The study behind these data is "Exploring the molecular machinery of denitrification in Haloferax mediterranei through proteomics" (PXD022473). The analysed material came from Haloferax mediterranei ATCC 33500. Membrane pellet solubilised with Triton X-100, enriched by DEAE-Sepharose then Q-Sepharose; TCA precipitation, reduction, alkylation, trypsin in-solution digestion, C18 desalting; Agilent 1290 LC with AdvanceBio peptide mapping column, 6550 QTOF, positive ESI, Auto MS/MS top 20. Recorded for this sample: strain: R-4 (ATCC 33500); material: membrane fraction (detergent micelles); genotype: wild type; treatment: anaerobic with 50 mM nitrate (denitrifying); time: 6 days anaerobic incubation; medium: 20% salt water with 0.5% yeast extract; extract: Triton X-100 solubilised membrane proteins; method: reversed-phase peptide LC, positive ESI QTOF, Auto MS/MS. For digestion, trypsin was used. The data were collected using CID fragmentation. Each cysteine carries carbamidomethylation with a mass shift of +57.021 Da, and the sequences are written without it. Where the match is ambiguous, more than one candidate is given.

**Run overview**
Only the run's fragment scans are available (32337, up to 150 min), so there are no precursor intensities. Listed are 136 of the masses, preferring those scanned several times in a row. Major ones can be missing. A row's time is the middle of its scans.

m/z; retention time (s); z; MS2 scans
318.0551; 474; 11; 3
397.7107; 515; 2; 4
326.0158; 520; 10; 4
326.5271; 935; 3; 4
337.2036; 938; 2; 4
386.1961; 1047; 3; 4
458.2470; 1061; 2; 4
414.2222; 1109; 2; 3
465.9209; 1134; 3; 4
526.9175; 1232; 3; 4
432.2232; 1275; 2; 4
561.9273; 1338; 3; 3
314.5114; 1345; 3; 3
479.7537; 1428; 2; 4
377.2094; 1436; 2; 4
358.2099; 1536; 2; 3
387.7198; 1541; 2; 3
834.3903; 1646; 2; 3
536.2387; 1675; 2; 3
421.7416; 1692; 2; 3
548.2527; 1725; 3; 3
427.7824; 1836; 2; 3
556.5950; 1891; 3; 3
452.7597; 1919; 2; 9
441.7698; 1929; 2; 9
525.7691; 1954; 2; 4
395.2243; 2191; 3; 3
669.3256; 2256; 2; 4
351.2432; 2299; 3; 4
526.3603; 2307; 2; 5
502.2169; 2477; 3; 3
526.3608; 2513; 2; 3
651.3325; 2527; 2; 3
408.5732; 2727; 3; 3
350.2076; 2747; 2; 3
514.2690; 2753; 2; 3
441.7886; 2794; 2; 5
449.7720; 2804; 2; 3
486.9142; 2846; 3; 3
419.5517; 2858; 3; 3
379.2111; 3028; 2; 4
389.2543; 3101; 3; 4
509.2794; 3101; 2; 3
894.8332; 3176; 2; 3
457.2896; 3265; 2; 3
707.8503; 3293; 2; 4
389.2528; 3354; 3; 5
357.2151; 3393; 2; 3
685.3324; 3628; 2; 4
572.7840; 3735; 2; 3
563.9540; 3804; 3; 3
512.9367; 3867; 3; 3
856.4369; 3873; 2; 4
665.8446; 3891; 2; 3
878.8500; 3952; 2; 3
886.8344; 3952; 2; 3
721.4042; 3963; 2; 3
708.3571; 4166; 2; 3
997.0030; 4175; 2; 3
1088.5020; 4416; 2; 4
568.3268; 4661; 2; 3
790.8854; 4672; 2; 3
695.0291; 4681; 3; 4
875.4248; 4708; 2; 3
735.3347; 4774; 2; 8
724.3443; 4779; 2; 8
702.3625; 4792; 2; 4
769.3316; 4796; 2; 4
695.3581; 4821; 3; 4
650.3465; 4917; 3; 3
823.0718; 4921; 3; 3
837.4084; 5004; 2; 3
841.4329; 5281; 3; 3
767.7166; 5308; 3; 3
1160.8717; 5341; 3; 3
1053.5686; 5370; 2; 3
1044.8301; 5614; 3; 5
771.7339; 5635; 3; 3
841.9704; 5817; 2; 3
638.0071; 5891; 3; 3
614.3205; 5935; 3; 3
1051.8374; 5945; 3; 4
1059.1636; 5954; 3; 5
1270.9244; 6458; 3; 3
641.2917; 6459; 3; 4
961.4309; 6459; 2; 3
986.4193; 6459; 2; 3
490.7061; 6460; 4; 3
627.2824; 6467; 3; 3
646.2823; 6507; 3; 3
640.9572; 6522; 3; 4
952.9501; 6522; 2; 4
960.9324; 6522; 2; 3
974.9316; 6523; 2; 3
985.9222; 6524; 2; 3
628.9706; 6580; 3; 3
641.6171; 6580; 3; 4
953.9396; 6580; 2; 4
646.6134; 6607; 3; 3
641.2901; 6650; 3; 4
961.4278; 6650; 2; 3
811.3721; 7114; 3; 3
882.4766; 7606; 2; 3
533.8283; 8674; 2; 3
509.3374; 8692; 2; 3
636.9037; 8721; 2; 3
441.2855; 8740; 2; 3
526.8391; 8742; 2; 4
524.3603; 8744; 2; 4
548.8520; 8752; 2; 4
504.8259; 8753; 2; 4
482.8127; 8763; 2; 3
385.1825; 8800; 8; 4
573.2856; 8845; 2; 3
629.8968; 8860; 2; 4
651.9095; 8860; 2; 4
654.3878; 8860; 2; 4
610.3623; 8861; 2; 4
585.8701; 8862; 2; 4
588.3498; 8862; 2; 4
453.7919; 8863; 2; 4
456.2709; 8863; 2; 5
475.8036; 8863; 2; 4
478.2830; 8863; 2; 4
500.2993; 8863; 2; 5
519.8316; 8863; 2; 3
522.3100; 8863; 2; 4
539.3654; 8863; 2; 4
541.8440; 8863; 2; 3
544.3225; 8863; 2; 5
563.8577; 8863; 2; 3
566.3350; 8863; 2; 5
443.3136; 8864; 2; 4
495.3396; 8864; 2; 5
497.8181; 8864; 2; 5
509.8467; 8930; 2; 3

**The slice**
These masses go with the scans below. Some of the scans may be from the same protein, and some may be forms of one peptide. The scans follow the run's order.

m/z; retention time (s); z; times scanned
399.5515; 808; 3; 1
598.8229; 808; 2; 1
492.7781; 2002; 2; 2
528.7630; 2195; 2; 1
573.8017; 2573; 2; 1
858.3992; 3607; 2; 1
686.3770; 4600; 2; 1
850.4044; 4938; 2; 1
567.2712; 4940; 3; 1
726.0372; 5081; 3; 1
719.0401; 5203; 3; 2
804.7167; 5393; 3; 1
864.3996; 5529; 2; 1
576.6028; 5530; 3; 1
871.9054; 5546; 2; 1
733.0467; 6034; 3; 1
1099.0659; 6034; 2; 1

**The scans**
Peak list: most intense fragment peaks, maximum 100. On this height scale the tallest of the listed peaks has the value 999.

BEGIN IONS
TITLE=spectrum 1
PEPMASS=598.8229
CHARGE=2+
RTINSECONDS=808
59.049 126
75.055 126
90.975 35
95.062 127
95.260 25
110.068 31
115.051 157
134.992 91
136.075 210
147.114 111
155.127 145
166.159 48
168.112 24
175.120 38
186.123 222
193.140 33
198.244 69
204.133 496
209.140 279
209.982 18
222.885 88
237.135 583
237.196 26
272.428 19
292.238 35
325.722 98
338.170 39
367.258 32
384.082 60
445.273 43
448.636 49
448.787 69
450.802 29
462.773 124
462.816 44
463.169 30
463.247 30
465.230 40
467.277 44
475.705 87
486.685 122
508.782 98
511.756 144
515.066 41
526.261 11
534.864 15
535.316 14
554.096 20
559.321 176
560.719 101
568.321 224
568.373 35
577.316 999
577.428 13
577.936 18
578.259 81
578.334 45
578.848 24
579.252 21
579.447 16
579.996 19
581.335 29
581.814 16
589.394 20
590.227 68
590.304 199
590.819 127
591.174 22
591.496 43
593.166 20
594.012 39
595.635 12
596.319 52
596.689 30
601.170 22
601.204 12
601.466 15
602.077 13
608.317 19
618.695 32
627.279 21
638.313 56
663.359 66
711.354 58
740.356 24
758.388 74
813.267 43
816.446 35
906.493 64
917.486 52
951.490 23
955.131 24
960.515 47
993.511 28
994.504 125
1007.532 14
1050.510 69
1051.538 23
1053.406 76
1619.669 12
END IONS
Peak identities: y(1) (147.114), y(2) (204.133), y(4) (445.273), y(6) (559.321), y(9) (960.515), b(2) (237.135), b(5) (638.313), b(9) (993.511), y(2)-H2O (186.123), a(2) (209.140), prec-NH3²⁺ (590.304)
Leading candidate: HVTK[Carbamyl]EGGQLGK (prob. 0.90)
From: Large ribosomal subunit protein uL30 (rpl30P, I3R7N8)

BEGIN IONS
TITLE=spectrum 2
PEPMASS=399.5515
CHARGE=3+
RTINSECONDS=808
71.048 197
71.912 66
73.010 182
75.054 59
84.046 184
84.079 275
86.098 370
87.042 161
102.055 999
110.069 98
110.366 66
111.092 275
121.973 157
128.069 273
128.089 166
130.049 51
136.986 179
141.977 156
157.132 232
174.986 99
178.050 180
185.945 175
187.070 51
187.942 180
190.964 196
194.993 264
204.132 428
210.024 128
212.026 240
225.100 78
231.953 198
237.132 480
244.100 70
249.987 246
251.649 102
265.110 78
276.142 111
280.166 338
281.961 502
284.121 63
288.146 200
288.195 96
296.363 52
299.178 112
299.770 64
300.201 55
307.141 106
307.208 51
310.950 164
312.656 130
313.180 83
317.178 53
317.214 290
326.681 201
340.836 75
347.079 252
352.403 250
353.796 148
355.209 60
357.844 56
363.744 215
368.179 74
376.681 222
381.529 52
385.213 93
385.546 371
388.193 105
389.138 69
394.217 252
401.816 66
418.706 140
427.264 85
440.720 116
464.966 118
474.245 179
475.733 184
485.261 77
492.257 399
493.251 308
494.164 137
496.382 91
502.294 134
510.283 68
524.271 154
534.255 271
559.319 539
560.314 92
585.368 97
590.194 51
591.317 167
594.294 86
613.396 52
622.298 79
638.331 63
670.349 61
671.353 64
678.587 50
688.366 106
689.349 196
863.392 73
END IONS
Same neutral mass as scan 1, at another charge and at about the same time. Recurring here: scan 1's b(2), y(2) and y(6).
Peak identities: y(2) (204.132), y(3) (317.214), y(5) (502.294), y(5)²⁺ (251.649), y(6) (559.319), y(6)²⁺ (280.166), y(7) (688.366), b(2) (237.132), b(5) (638.331), b(7)²⁺ (376.681), b(8)²⁺ (440.720), y(4)-H2O (427.264), y(5)-NH3 (485.261), y(7)-H2O (670.349), b(4)-NH3 (492.257), b(7)-NH3²⁺ (368.179), b(8)-NH3 (863.392), immonium K-NH3 (84.079), immonium L/I (86.098), immonium E (102.055), immonium H (110.069)
Leading candidate: HVTK[Carbamyl]EGGQLGK (prob. 0.90)
From: Large ribosomal subunit protein uL30 (rpl30P, I3R7N8)

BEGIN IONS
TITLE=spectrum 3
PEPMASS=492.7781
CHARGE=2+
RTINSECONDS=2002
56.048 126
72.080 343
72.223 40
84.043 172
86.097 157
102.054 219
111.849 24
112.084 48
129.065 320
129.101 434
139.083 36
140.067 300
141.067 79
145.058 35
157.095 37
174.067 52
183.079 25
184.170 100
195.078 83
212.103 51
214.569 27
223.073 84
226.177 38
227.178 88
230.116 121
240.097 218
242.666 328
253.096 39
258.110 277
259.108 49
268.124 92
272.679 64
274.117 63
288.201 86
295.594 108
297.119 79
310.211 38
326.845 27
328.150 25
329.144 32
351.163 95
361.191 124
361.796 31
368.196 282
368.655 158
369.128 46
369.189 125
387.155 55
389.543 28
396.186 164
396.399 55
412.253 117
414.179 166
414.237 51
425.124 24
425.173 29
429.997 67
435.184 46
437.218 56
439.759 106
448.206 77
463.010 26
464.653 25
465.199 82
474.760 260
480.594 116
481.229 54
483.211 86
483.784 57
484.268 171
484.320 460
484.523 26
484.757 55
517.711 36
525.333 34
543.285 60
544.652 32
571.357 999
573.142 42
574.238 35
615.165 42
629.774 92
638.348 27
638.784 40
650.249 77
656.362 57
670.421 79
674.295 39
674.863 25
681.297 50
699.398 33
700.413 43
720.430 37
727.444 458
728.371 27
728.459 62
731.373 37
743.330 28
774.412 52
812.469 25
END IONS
Peak identities: y(2) (288.201), y(4) (484.320), y(4)²⁺ (242.666), y(5) (571.357), y(6) (670.421), y(7) (727.444), b(2) (258.110), b(2)-H2O (240.097), b(3)-H2O (297.119), b(4)-H2O (396.186), b(5)-H2O (483.211), a(1) (102.054), a(2) (230.116), prec-NH3²⁺ (484.268), internal GV-CO (129.101), internal GV (157.095), internal PVL (310.211), immonium V (72.080), immonium E-H2O (84.043), immonium L/I (86.097)
Leading candidate: EQGVSPVLR (prob. 0.99)
From: Large ribosomal subunit protein uL30 (rpl30P, I3R7N8)

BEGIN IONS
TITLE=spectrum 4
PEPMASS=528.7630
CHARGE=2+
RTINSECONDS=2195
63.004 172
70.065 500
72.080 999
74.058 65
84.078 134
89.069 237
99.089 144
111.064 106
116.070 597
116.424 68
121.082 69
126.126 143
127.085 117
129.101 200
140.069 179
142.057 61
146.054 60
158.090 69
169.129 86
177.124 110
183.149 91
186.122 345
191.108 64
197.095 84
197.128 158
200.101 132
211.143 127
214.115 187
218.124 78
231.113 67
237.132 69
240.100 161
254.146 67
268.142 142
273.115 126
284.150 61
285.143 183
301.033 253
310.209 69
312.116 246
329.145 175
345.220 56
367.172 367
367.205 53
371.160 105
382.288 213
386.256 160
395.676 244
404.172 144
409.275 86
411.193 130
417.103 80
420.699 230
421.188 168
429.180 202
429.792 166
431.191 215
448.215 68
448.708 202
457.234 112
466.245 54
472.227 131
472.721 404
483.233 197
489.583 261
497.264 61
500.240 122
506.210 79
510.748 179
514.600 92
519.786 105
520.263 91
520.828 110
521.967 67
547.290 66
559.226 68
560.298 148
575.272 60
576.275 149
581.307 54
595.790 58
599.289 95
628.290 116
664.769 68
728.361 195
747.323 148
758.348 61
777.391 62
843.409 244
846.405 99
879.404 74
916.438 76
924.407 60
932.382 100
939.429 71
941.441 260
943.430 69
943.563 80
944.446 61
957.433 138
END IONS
Peak identities: y(1) (116.070), y(4) (411.193), y(6) (581.307), y(7) (728.361), y(8) (843.409), y(9) (957.433), b(2) (214.115), b(3) (329.145), b(5) (575.272), b(8)²⁺ (420.699), b(9) (941.441), y(9)-H2O (939.429), b(2)-NH3 (197.095), b(3)-NH3 (312.116), b(9)-NH3 (924.407), a(2) (186.122), internal AHGT (367.172), immonium P (70.065), immonium V (72.080)
Leading candidate: VNDFVAHGTP (prob. 0.90)
From: Large ribosomal subunit protein uL30 (rpl30P, I3R7N8)

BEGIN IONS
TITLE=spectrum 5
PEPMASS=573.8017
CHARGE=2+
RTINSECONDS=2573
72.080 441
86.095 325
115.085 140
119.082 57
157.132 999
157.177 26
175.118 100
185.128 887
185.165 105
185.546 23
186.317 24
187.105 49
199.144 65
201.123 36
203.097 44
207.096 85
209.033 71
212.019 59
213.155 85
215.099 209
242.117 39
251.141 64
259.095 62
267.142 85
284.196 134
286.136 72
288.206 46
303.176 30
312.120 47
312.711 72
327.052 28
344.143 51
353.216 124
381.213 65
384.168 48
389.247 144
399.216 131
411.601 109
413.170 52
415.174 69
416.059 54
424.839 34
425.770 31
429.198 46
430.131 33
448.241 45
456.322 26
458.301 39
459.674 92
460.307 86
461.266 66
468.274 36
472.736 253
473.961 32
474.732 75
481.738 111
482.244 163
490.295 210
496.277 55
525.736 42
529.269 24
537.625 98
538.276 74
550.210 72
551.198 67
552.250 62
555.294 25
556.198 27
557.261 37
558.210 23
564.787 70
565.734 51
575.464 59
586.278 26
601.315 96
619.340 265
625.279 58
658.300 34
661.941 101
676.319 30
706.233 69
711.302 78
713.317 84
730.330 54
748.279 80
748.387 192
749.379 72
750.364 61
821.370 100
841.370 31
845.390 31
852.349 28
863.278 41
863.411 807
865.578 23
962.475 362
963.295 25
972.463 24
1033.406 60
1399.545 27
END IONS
Peak identities: y(1) (175.118), y(2) (288.206), y(3) (389.247), y(4) (490.295), y(5) (619.340), y(6) (748.387), y(7) (863.411), y(8) (962.475), y(8)²⁺ (481.738), y(9)²⁺ (538.276), b(2) (185.128), b(3) (284.196), b(4) (399.216), y(7)-H2O (845.390), y(8)-H2O²⁺ (472.736), b(4)-H2O (381.213), a(2) (157.132), prec-H2O²⁺ (564.787), internal VDE (344.143), immonium V (72.080), immonium L/I (86.095)
Leading candidate: ALVDEETTLR (prob. 0.99)
From: Large ribosomal subunit protein uL30 (rpl30P, I3R7N8)

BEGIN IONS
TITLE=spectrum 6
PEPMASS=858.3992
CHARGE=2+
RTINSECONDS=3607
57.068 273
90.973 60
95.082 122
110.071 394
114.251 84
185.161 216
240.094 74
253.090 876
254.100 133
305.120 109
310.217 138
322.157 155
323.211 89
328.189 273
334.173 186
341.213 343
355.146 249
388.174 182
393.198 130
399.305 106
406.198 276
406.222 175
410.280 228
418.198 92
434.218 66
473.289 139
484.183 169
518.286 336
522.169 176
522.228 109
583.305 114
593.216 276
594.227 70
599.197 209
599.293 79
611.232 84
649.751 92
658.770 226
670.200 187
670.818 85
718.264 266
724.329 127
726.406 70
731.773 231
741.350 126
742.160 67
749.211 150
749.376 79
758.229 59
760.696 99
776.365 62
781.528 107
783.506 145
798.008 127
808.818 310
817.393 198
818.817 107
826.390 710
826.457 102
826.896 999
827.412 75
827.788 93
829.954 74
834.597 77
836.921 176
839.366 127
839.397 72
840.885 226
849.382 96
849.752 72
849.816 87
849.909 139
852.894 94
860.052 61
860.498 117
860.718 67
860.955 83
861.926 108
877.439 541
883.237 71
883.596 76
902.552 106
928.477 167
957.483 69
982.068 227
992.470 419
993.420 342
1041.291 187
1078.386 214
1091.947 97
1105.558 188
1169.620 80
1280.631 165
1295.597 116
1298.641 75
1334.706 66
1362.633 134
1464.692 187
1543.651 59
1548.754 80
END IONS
Peak identities: y(2) (322.157), y(3) (393.198), y(4) (522.228), y(7) (877.439), y(8) (992.470), y(9) (1105.558), y(11) (1362.633), b(2) (253.090), b(5) (611.232), b(6) (724.329), b(7) (839.366), y(8)-CH4SO (928.477), y(10)-CH4SO (1169.620), b(5)-NH3 (594.227), prec-H2O²⁺ (849.382), immonium H (110.071)
Leading candidate: HDTEQIDELLEAM[Oxidation]R (prob. 0.99)
From: Large ribosomal subunit protein uL30 (rpl30P, I3R7N8)

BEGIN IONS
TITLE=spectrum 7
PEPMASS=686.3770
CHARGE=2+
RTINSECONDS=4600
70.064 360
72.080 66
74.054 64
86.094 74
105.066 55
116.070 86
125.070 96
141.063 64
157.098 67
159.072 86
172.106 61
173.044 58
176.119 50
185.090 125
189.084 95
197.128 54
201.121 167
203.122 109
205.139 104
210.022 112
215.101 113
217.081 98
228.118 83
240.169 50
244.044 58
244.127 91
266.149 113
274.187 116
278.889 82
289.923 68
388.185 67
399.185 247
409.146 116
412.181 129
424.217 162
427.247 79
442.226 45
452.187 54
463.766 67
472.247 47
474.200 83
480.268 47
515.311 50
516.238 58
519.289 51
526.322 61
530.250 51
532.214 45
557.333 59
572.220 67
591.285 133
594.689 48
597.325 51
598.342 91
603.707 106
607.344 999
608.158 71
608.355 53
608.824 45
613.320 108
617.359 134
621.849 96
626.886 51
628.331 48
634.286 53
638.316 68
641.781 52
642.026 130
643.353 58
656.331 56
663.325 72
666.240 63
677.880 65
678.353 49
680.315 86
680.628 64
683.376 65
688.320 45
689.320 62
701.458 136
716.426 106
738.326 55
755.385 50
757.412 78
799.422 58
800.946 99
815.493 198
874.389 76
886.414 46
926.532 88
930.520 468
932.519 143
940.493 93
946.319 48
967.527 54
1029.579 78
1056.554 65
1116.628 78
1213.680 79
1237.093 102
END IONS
Peak identities: y(2) (274.187), y(5) (617.359), y(6) (716.426), y(7) (815.493), y(8) (930.520), y(9) (1029.579), y(10) (1116.628), y(11) (1213.680), y(11)²⁺ (607.344), b(5) (442.226), b(7) (656.331), b(8) (755.385), y(11)-H2O²⁺ (598.342), b(5)-H2O (424.217), b(7)-H2O (638.316), a(7) (628.331), internal PSVD (399.185), internal PSVDVV (597.325), immonium P (70.064), immonium V (72.080), immonium L/I (86.094)
Leading candidate: GTPSVDVVETLVR (prob. 0.99)
From: Large ribosomal subunit protein uL30 (rpl30P, I3R7N8)

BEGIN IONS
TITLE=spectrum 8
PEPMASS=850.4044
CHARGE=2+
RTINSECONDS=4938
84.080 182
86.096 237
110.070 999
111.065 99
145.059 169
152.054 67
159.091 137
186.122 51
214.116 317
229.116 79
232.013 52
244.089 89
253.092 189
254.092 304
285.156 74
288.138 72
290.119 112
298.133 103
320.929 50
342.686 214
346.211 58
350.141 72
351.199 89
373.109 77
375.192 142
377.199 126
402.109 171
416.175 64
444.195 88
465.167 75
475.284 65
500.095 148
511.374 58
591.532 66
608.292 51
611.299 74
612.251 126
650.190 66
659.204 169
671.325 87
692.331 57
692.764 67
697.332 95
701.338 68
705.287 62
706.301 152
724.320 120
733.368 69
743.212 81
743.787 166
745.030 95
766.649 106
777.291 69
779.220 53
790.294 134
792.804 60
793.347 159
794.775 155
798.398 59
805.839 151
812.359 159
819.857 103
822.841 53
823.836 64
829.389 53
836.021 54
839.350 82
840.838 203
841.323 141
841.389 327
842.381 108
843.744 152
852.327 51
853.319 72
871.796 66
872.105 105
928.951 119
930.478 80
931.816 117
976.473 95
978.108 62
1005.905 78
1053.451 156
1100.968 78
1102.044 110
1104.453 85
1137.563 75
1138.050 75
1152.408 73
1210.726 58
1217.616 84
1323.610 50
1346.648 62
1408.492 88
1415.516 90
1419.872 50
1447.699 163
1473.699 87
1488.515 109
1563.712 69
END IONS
Relative to scan 6, this peptide measures about 15.99 Da lighter. Recurring here: scan 6's b(2), b(6) and b(7). Shifted by that mass: scan 6's y(3) to 377.199, y(8) to 976.473, y(11) to 1346.648.
Peak identities: y(3) (377.199), y(8) (976.473), y(10) (1217.616), y(11) (1346.648), y(12) (1447.699), b(2) (253.092), b(6) (724.320), b(7) (839.350), b(11) (1323.610), b(4)-H2O (465.167), prec-H2O²⁺ (841.389), immonium L/I (86.096), immonium H (110.070)
Leading candidate: HDTEQIDELLEAMR (prob. 0.90)
From: Large ribosomal subunit protein uL30 (rpl30P, I3R7N8)

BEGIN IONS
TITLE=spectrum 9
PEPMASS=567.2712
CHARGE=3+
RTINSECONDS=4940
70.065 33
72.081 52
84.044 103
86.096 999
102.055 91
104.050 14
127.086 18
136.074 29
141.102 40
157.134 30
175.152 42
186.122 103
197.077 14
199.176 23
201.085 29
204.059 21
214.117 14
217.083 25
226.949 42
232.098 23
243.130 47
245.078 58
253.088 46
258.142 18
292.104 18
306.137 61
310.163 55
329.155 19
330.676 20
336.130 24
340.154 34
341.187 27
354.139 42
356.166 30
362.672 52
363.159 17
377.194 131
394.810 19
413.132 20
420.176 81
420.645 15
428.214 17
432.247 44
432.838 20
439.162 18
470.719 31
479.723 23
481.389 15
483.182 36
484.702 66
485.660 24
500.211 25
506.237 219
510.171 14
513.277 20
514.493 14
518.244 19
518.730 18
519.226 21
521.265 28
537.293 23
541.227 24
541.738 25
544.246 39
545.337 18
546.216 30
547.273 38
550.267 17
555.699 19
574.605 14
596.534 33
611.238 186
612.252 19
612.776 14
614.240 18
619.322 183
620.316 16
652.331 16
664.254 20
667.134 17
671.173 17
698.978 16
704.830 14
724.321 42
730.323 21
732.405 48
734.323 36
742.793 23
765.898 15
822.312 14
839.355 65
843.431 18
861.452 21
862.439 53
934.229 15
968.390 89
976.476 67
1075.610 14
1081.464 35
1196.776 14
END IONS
The same neutral mass as scan 8, at another charge and at about the same time. Recurring here: that scan's b(6), b(7), y(3) and y(8).
Peak identities: y(3) (377.194), y(4) (506.237), y(5) (619.322), y(5)²⁺ (310.163), y(6) (732.405), y(7) (861.452), y(8) (976.476), b(3) (354.139), b(4) (483.182), b(5) (611.238), b(6) (724.321), b(6)²⁺ (362.672), b(7) (839.355), b(7)²⁺ (420.176), b(8) (968.390), b(8)²⁺ (484.702), b(9) (1081.464), y(7)-H2O (843.431), b(3)-H2O (336.130), b(7)-NH3 (822.312), internal EA (201.085), internal DT (217.083), internal DE (245.078), immonium E-H2O (84.044), immonium L/I (86.096), immonium E (102.055)
Leading candidate: HDTEQIDELLEAMR (prob. 0.99)
From: Large ribosomal subunit protein uL30 (rpl30P, I3R7N8)

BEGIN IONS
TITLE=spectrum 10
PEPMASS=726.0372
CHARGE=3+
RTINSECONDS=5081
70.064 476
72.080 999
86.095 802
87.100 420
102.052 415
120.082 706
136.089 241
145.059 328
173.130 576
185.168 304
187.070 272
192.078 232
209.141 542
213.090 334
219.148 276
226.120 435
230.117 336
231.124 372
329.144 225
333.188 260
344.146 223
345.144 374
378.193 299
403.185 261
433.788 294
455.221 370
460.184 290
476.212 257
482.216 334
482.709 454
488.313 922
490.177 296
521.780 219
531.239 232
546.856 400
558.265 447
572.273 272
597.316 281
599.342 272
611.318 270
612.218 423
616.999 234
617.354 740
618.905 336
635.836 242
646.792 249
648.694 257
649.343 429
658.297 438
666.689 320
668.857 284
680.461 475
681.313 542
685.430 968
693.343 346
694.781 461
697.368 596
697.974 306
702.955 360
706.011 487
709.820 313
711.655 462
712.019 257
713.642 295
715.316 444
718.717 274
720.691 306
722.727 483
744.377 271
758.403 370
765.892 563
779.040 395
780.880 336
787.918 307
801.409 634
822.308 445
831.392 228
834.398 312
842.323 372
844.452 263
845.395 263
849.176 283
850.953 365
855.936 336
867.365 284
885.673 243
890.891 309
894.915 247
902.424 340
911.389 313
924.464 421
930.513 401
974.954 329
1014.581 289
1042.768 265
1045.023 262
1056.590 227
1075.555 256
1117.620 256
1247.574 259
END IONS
Peak identities: no ion series assigned
Leading candidate: unidentified

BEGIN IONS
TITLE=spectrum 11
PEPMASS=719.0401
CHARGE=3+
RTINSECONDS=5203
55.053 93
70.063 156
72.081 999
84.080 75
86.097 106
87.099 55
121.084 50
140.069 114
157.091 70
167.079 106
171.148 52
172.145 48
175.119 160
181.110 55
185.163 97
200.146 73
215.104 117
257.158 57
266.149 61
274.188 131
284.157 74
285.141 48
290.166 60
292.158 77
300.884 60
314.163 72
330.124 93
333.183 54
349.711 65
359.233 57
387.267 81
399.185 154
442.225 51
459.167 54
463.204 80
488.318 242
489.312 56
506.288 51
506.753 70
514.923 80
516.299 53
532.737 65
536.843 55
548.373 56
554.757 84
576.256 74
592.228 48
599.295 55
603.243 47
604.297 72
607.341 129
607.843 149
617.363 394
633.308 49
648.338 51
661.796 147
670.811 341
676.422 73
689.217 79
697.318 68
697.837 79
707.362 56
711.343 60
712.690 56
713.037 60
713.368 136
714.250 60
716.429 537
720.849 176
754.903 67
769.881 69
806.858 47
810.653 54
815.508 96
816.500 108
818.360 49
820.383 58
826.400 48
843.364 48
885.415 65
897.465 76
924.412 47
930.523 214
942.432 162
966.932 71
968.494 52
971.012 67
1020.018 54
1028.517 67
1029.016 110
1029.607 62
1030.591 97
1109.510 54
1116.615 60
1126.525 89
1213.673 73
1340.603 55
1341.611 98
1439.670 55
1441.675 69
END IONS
Compared with scan 7, this peptide measures about 783.36 Da heavier. Shared peaks include that scan's y(2), y(5), y(6), y(7), y(8), y(10), y(11) and y(11)²⁺. Moved by the same mass: scan 7's b(7) to 1439.670 (b(14) here).
Peak identities: y(1) (175.119), y(2) (274.188), y(3) (387.267), y(4) (488.318), y(5) (617.363), y(6) (716.429), y(7) (815.508), y(8) (930.523), y(9) (1029.607), y(10) (1116.615), y(11) (1213.673), y(11)²⁺ (607.341), y(14)²⁺ (754.903), y(18)²⁺ (971.012), y(19)²⁺ (1028.517), b(2) (215.104), b(3) (330.124), b(5) (576.256), b(9) (942.432), b(11) (1126.525), b(13) (1340.603), b(13)²⁺ (670.811), b(14) (1439.670), b(15)²⁺ (769.881), y(2)-NH3 (257.158), y(6)-H2O²⁺ (349.711), y(9)-H2O²⁺ (506.288), y(19)-NH3²⁺ (1020.018), b(9)-H2O (924.412), b(9)-NH3²⁺ (463.204), b(11)-NH3 (1109.510), b(11)-H2O²⁺ (554.757), b(12)-H2O²⁺ (604.297), b(13)-H2O²⁺ (661.796), b(14)-H2O²⁺ (711.343), prec-H2O³⁺ (713.037), prec-NH3³⁺ (713.368), internal PSV-H2O (266.149), internal PSV (284.157), internal PSVD (399.185), immonium P (70.063), immonium V (72.081), immonium L/I (86.097), y(11)²⁺+i (607.843), y(19)²⁺+i (1029.016)
Leading candidate: VN[Deamidated]DFVAHGTPSVDVVETLVR (prob. 0.99)
From: Large ribosomal subunit protein uL30 (rpl30P, I3R7N8)

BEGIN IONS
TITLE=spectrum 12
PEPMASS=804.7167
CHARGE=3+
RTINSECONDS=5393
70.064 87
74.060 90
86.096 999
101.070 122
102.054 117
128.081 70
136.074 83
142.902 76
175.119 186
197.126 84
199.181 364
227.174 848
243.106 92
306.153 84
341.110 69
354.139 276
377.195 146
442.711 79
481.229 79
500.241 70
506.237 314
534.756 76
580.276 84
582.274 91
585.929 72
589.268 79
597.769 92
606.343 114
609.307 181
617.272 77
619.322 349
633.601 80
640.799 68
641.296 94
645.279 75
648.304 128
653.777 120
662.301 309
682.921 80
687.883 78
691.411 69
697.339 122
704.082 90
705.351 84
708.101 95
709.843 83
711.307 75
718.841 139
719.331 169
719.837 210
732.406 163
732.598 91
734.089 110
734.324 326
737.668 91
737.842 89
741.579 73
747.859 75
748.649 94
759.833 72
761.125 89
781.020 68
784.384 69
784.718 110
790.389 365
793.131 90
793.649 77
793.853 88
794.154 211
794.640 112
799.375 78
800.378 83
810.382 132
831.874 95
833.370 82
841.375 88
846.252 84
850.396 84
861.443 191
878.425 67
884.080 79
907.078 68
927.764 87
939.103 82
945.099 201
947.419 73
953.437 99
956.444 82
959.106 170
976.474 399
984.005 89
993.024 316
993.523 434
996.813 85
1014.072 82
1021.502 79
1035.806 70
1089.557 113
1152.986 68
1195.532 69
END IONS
Against scan 9, this peptide measures about 712.34 Da heavier. Shared peaks include scan 9's y(3), y(4), y(5), y(6), y(7) and y(8). Shifted by that mass, divided by the ion's charge: scan 9's b(4) to 1195.532 (b(11) here), b(6)²⁺ to 718.841 (b(13)²⁺ here).
Peak identities: y(1) (175.119), y(3) (377.195), y(4) (506.237), y(5) (619.322), y(6) (732.406), y(7) (861.443), y(8) (976.474), y(9) (1089.557), y(10)²⁺ (609.307), y(14)²⁺ (850.396), b(11) (1195.532), b(12)²⁺ (662.301), b(13)²⁺ (718.841), b(4)-H2O (354.139), b(9)-H2O (947.419), b(11)-H2O²⁺ (589.268), b(12)-NH3²⁺ (653.777), b(13)-H2O²⁺ (709.843), b(15)-H2O²⁺ (831.874), a(1) (102.054), immonium T (74.060), immonium L/I (86.096), immonium Q (101.070)
Leading candidate: EGGQLGK[Carbamyl]HDTEQIDELLEAMR (prob. 0.75) / something else (prob. 0.25)
From: Large ribosomal subunit protein uL30 (rpl30P, I3R7N8), if the peptide is right

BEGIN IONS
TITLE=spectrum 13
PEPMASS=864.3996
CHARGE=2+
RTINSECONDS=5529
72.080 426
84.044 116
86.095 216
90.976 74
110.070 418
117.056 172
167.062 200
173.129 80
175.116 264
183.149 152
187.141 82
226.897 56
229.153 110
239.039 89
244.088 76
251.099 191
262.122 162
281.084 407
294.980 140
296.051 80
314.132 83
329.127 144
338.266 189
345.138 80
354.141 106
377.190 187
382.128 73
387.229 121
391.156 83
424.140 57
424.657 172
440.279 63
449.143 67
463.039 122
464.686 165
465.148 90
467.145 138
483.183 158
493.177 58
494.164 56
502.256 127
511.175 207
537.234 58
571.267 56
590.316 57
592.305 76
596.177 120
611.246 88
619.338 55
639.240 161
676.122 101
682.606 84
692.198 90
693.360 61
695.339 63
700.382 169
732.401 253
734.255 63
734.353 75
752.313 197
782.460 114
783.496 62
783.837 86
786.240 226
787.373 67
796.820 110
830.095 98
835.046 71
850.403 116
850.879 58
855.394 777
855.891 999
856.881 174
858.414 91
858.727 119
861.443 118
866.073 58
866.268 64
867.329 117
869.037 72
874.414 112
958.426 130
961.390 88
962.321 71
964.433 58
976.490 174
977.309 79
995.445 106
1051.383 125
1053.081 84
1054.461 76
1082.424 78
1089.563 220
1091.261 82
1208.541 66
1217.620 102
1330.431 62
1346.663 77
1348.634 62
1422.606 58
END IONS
Against scan 8, this peptide measures about 27.99 Da heavier. Recurring here: that scan's y(3), y(8), y(10) and y(11). Moved by the same mass: scan 8's b(2) to 281.084, b(6) to 752.313, b(7) to 867.329.
Peak identities: y(1) (175.116), y(3) (377.190), y(6) (732.401), y(7) (861.443), y(8) (976.490), y(9) (1089.563), y(10) (1217.620), y(11) (1346.663), b(2) (281.084), b(3) (382.128), b(4) (511.175), b(5) (639.240), b(6) (752.313), b(7) (867.329), b(12) (1422.606), b(4)-H2O (493.177), a(3) (354.141), a(4) (483.183), prec-H2O²⁺ (855.394), prec-NH3²⁺ (855.891), immonium E-H2O (84.044), immonium L/I (86.095), immonium H (110.070)
Leading candidate: [Formyl]-HDTEQIDELLEAMR (prob. 0.65) / something else (prob. 0.35)
From: Large ribosomal subunit protein uL30 (rpl30P, I3R7N8), if the peptide is right

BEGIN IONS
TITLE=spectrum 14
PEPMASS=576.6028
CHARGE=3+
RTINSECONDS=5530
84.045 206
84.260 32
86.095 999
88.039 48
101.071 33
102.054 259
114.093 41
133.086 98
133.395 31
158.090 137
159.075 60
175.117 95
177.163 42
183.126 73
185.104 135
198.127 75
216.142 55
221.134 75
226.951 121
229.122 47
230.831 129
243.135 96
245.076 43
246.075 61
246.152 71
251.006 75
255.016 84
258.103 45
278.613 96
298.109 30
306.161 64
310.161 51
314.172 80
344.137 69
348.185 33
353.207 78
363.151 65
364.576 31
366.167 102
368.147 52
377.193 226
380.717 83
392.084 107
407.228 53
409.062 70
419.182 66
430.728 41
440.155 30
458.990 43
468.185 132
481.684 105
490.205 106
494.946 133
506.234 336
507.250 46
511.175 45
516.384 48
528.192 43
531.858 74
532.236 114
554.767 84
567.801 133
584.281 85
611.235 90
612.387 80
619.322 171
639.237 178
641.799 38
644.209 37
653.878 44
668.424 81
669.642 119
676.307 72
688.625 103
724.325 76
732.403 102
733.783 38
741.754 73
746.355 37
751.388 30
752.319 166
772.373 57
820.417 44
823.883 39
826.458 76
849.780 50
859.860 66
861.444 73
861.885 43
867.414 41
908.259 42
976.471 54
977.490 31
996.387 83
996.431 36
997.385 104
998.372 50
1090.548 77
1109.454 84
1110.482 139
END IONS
Compared with scan 8, this peptide measures about 27.99 Da heavier. Shared peaks include scan 8's y(3) and y(8). Shifted by that mass: scan 8's b(6) to 752.319.
Peak identities: y(1) (175.117), y(2) (306.161), y(3) (377.193), y(4) (506.234), y(5) (619.322), y(5)²⁺ (310.161), y(6) (732.403), y(7) (861.444), y(8) (976.471), b(4) (511.175), b(5) (639.237), b(6) (752.319), b(8) (996.387), b(9) (1109.454), b(11)²⁺ (676.307), y(1)-NH3 (158.090), b(6)-NH3²⁺ (368.147), a(5) (611.235), a(6) (724.325), internal LEA (314.172), immonium E-H2O (84.045), immonium L/I (86.095), immonium D (88.039), immonium Q (101.071), immonium E (102.054)
Leading candidate: [Formyl]-HDTEQIDELLEAMR (prob. 0.75) / HDT[Formyl]EQIDELLEAMR (prob. 0.10) / something else (prob. 0.15)
Localization is not certain.
From: Large ribosomal subunit protein uL30 (rpl30P, I3R7N8)

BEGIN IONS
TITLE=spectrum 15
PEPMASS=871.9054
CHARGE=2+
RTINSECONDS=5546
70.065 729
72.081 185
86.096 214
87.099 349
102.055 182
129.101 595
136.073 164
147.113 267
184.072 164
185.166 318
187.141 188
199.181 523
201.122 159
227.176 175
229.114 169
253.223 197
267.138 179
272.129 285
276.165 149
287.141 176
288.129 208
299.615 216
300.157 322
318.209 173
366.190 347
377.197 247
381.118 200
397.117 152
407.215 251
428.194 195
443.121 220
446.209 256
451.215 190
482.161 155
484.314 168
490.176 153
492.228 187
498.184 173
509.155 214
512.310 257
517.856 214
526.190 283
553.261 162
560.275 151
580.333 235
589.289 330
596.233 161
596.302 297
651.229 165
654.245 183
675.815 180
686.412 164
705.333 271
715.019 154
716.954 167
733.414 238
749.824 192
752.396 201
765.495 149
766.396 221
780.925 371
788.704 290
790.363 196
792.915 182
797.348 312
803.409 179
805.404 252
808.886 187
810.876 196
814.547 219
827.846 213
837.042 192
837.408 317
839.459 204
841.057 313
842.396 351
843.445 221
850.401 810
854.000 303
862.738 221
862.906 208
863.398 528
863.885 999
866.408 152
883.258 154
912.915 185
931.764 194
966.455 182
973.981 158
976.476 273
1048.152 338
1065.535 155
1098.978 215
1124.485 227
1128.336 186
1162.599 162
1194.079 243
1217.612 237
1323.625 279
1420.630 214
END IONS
Peak identities: no ion series assigned
Leading candidate: unassigned

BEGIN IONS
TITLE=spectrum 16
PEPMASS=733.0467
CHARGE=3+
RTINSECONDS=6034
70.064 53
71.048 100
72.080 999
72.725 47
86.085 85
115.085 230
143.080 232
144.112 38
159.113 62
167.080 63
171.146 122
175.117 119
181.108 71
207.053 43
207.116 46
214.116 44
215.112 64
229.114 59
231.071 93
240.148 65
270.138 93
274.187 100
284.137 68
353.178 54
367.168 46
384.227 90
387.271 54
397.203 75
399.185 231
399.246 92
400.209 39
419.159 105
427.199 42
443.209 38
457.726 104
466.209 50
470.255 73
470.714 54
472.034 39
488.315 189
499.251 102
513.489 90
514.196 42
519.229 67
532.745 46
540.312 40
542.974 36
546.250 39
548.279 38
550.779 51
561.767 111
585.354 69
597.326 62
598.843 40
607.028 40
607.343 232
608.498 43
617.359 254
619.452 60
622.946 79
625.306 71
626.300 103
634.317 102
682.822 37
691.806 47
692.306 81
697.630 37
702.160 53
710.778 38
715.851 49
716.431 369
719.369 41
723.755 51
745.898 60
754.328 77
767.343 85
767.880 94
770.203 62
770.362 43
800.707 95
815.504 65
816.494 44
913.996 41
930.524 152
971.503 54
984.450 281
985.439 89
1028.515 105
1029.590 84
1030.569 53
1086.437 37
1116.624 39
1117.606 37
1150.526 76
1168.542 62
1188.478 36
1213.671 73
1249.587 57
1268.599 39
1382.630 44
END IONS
Against scan 11, this peptide measures about 42.02 Da heavier. Recurring here: that scan's y(5), y(6), y(7), y(8), y(9), y(10), y(11) and y(11)²⁺. Moved by the same mass: scan 11's b(9) to 984.450, b(11) to 1168.542, b(13) to 1382.630.
Peak identities: y(1) (175.117), y(2) (274.187), y(3) (387.271), y(4) (488.315), y(5) (617.359), y(6) (716.431), y(7) (815.504), y(8) (930.524), y(9) (1029.590), y(10) (1116.624), y(11) (1213.671), y(11)²⁺ (607.343), b(1) (143.080), b(9) (984.450), b(11) (1168.542), b(12)²⁺ (634.317), b(13) (1382.630), y(7)-H2O²⁺ (399.246), y(14)-H2O²⁺ (745.898), b(10)-NH3²⁺ (532.745), b(11)-H2O (1150.526), b(12)-H2O (1249.587), b(12)-H2O²⁺ (625.306), b(13)-H2O²⁺ (682.822), a(1) (115.085), internal PSVD (399.185), internal PSVDVV (597.326), immonium P (70.064), immonium V (72.080)
Leading candidate: [Carbamyl]-VNDFVAHGTPSVDVVETLVR (prob. 0.80) / something else (prob. 0.20)
From: Large ribosomal subunit protein uL30 (rpl30P, I3R7N8), if the peptide is right

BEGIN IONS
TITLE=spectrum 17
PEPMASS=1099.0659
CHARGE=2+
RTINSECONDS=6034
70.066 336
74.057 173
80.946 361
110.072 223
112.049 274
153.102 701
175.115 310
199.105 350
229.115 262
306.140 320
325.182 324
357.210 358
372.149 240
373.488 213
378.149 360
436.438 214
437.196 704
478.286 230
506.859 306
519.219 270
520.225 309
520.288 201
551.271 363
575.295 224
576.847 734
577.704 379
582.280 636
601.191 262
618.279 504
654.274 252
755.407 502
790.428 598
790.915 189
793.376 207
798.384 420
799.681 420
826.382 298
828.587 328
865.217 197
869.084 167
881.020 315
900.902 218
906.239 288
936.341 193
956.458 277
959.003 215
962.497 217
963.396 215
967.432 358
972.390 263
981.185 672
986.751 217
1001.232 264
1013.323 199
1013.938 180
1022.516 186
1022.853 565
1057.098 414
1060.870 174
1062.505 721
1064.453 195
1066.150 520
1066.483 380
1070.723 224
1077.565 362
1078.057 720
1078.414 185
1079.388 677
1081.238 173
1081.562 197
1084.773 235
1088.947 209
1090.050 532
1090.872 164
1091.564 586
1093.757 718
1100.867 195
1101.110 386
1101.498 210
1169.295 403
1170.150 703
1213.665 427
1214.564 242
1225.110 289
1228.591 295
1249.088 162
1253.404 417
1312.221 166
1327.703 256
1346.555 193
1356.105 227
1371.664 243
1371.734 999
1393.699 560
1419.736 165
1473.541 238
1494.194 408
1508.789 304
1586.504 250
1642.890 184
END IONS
Peak identities: y(1) (175.115), y(11) (1213.665), y(13) (1371.734), y(14) (1508.789), y(15)²⁺ (790.428), b(3) (372.149), b(4) (519.219), b(5) (618.279), b(7) (826.382), y(18)-NH3²⁺ (962.497), b(9)-NH3 (967.432), b(10)-NH3 (1064.453), a(7) (798.384), prec-H2O²⁺ (1090.050), immonium P (70.066), immonium H (110.072)
Leading candidate: [Carbamyl]-VNDFVAHGTPSVDVVETLVR (prob. 0.35) / something else (prob. 0.65)
From: Large ribosomal subunit protein uL30 (rpl30P, I3R7N8), if the peptide is right

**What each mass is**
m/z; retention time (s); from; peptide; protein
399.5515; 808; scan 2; HVTK[Carbamyl]EGGQLGK; rpl30P
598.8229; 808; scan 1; HVTK[Carbamyl]EGGQLGK; rpl30P
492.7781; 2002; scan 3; EQGVSPVLR; rpl30P
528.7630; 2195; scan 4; VNDFVAHGTP; rpl30P
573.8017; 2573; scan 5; ALVDEETTLR; rpl30P
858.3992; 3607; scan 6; HDTEQIDELLEAM[Oxidation]R; rpl30P
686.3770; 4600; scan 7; GTPSVDVVETLVR; rpl30P
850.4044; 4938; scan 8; HDTEQIDELLEAMR; rpl30P
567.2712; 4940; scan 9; HDTEQIDELLEAMR; rpl30P
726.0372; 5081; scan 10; not assigned; -
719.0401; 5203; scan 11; VN[Deamidated]DFVAHGTPSVDVVETLVR; rpl30P
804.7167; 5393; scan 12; EGGQLGK[Carbamyl]HDTEQIDELLEAMR (uncertain); rpl30P, if the peptide is right
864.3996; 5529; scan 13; [Formyl]-HDTEQIDELLEAMR (uncertain); rpl30P, if the peptide is right
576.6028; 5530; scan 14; [Formyl]-HDTEQIDELLEAMR (site uncertain); rpl30P
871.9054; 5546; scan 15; not assigned; -
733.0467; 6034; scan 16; [Carbamyl]-VNDFVAHGTPSVDVVETLVR (uncertain); rpl30P, if the peptide is right
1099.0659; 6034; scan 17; [Carbamyl]-VNDFVAHGTPSVDVVETLVR (only a guess); rpl30P, if the peptide is right

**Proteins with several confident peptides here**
- Scans 1, 2, 3, 4, 5, 6, 7, 8, 9, 11 and 14: 7 peptides of Large ribosomal subunit protein uL30 (rpl30P, I3R7N8). These scans cover residues 48-67, 99-117 and 130-154 of its 154 residues. Scans 12, 13, 16 and 17 may belong here too.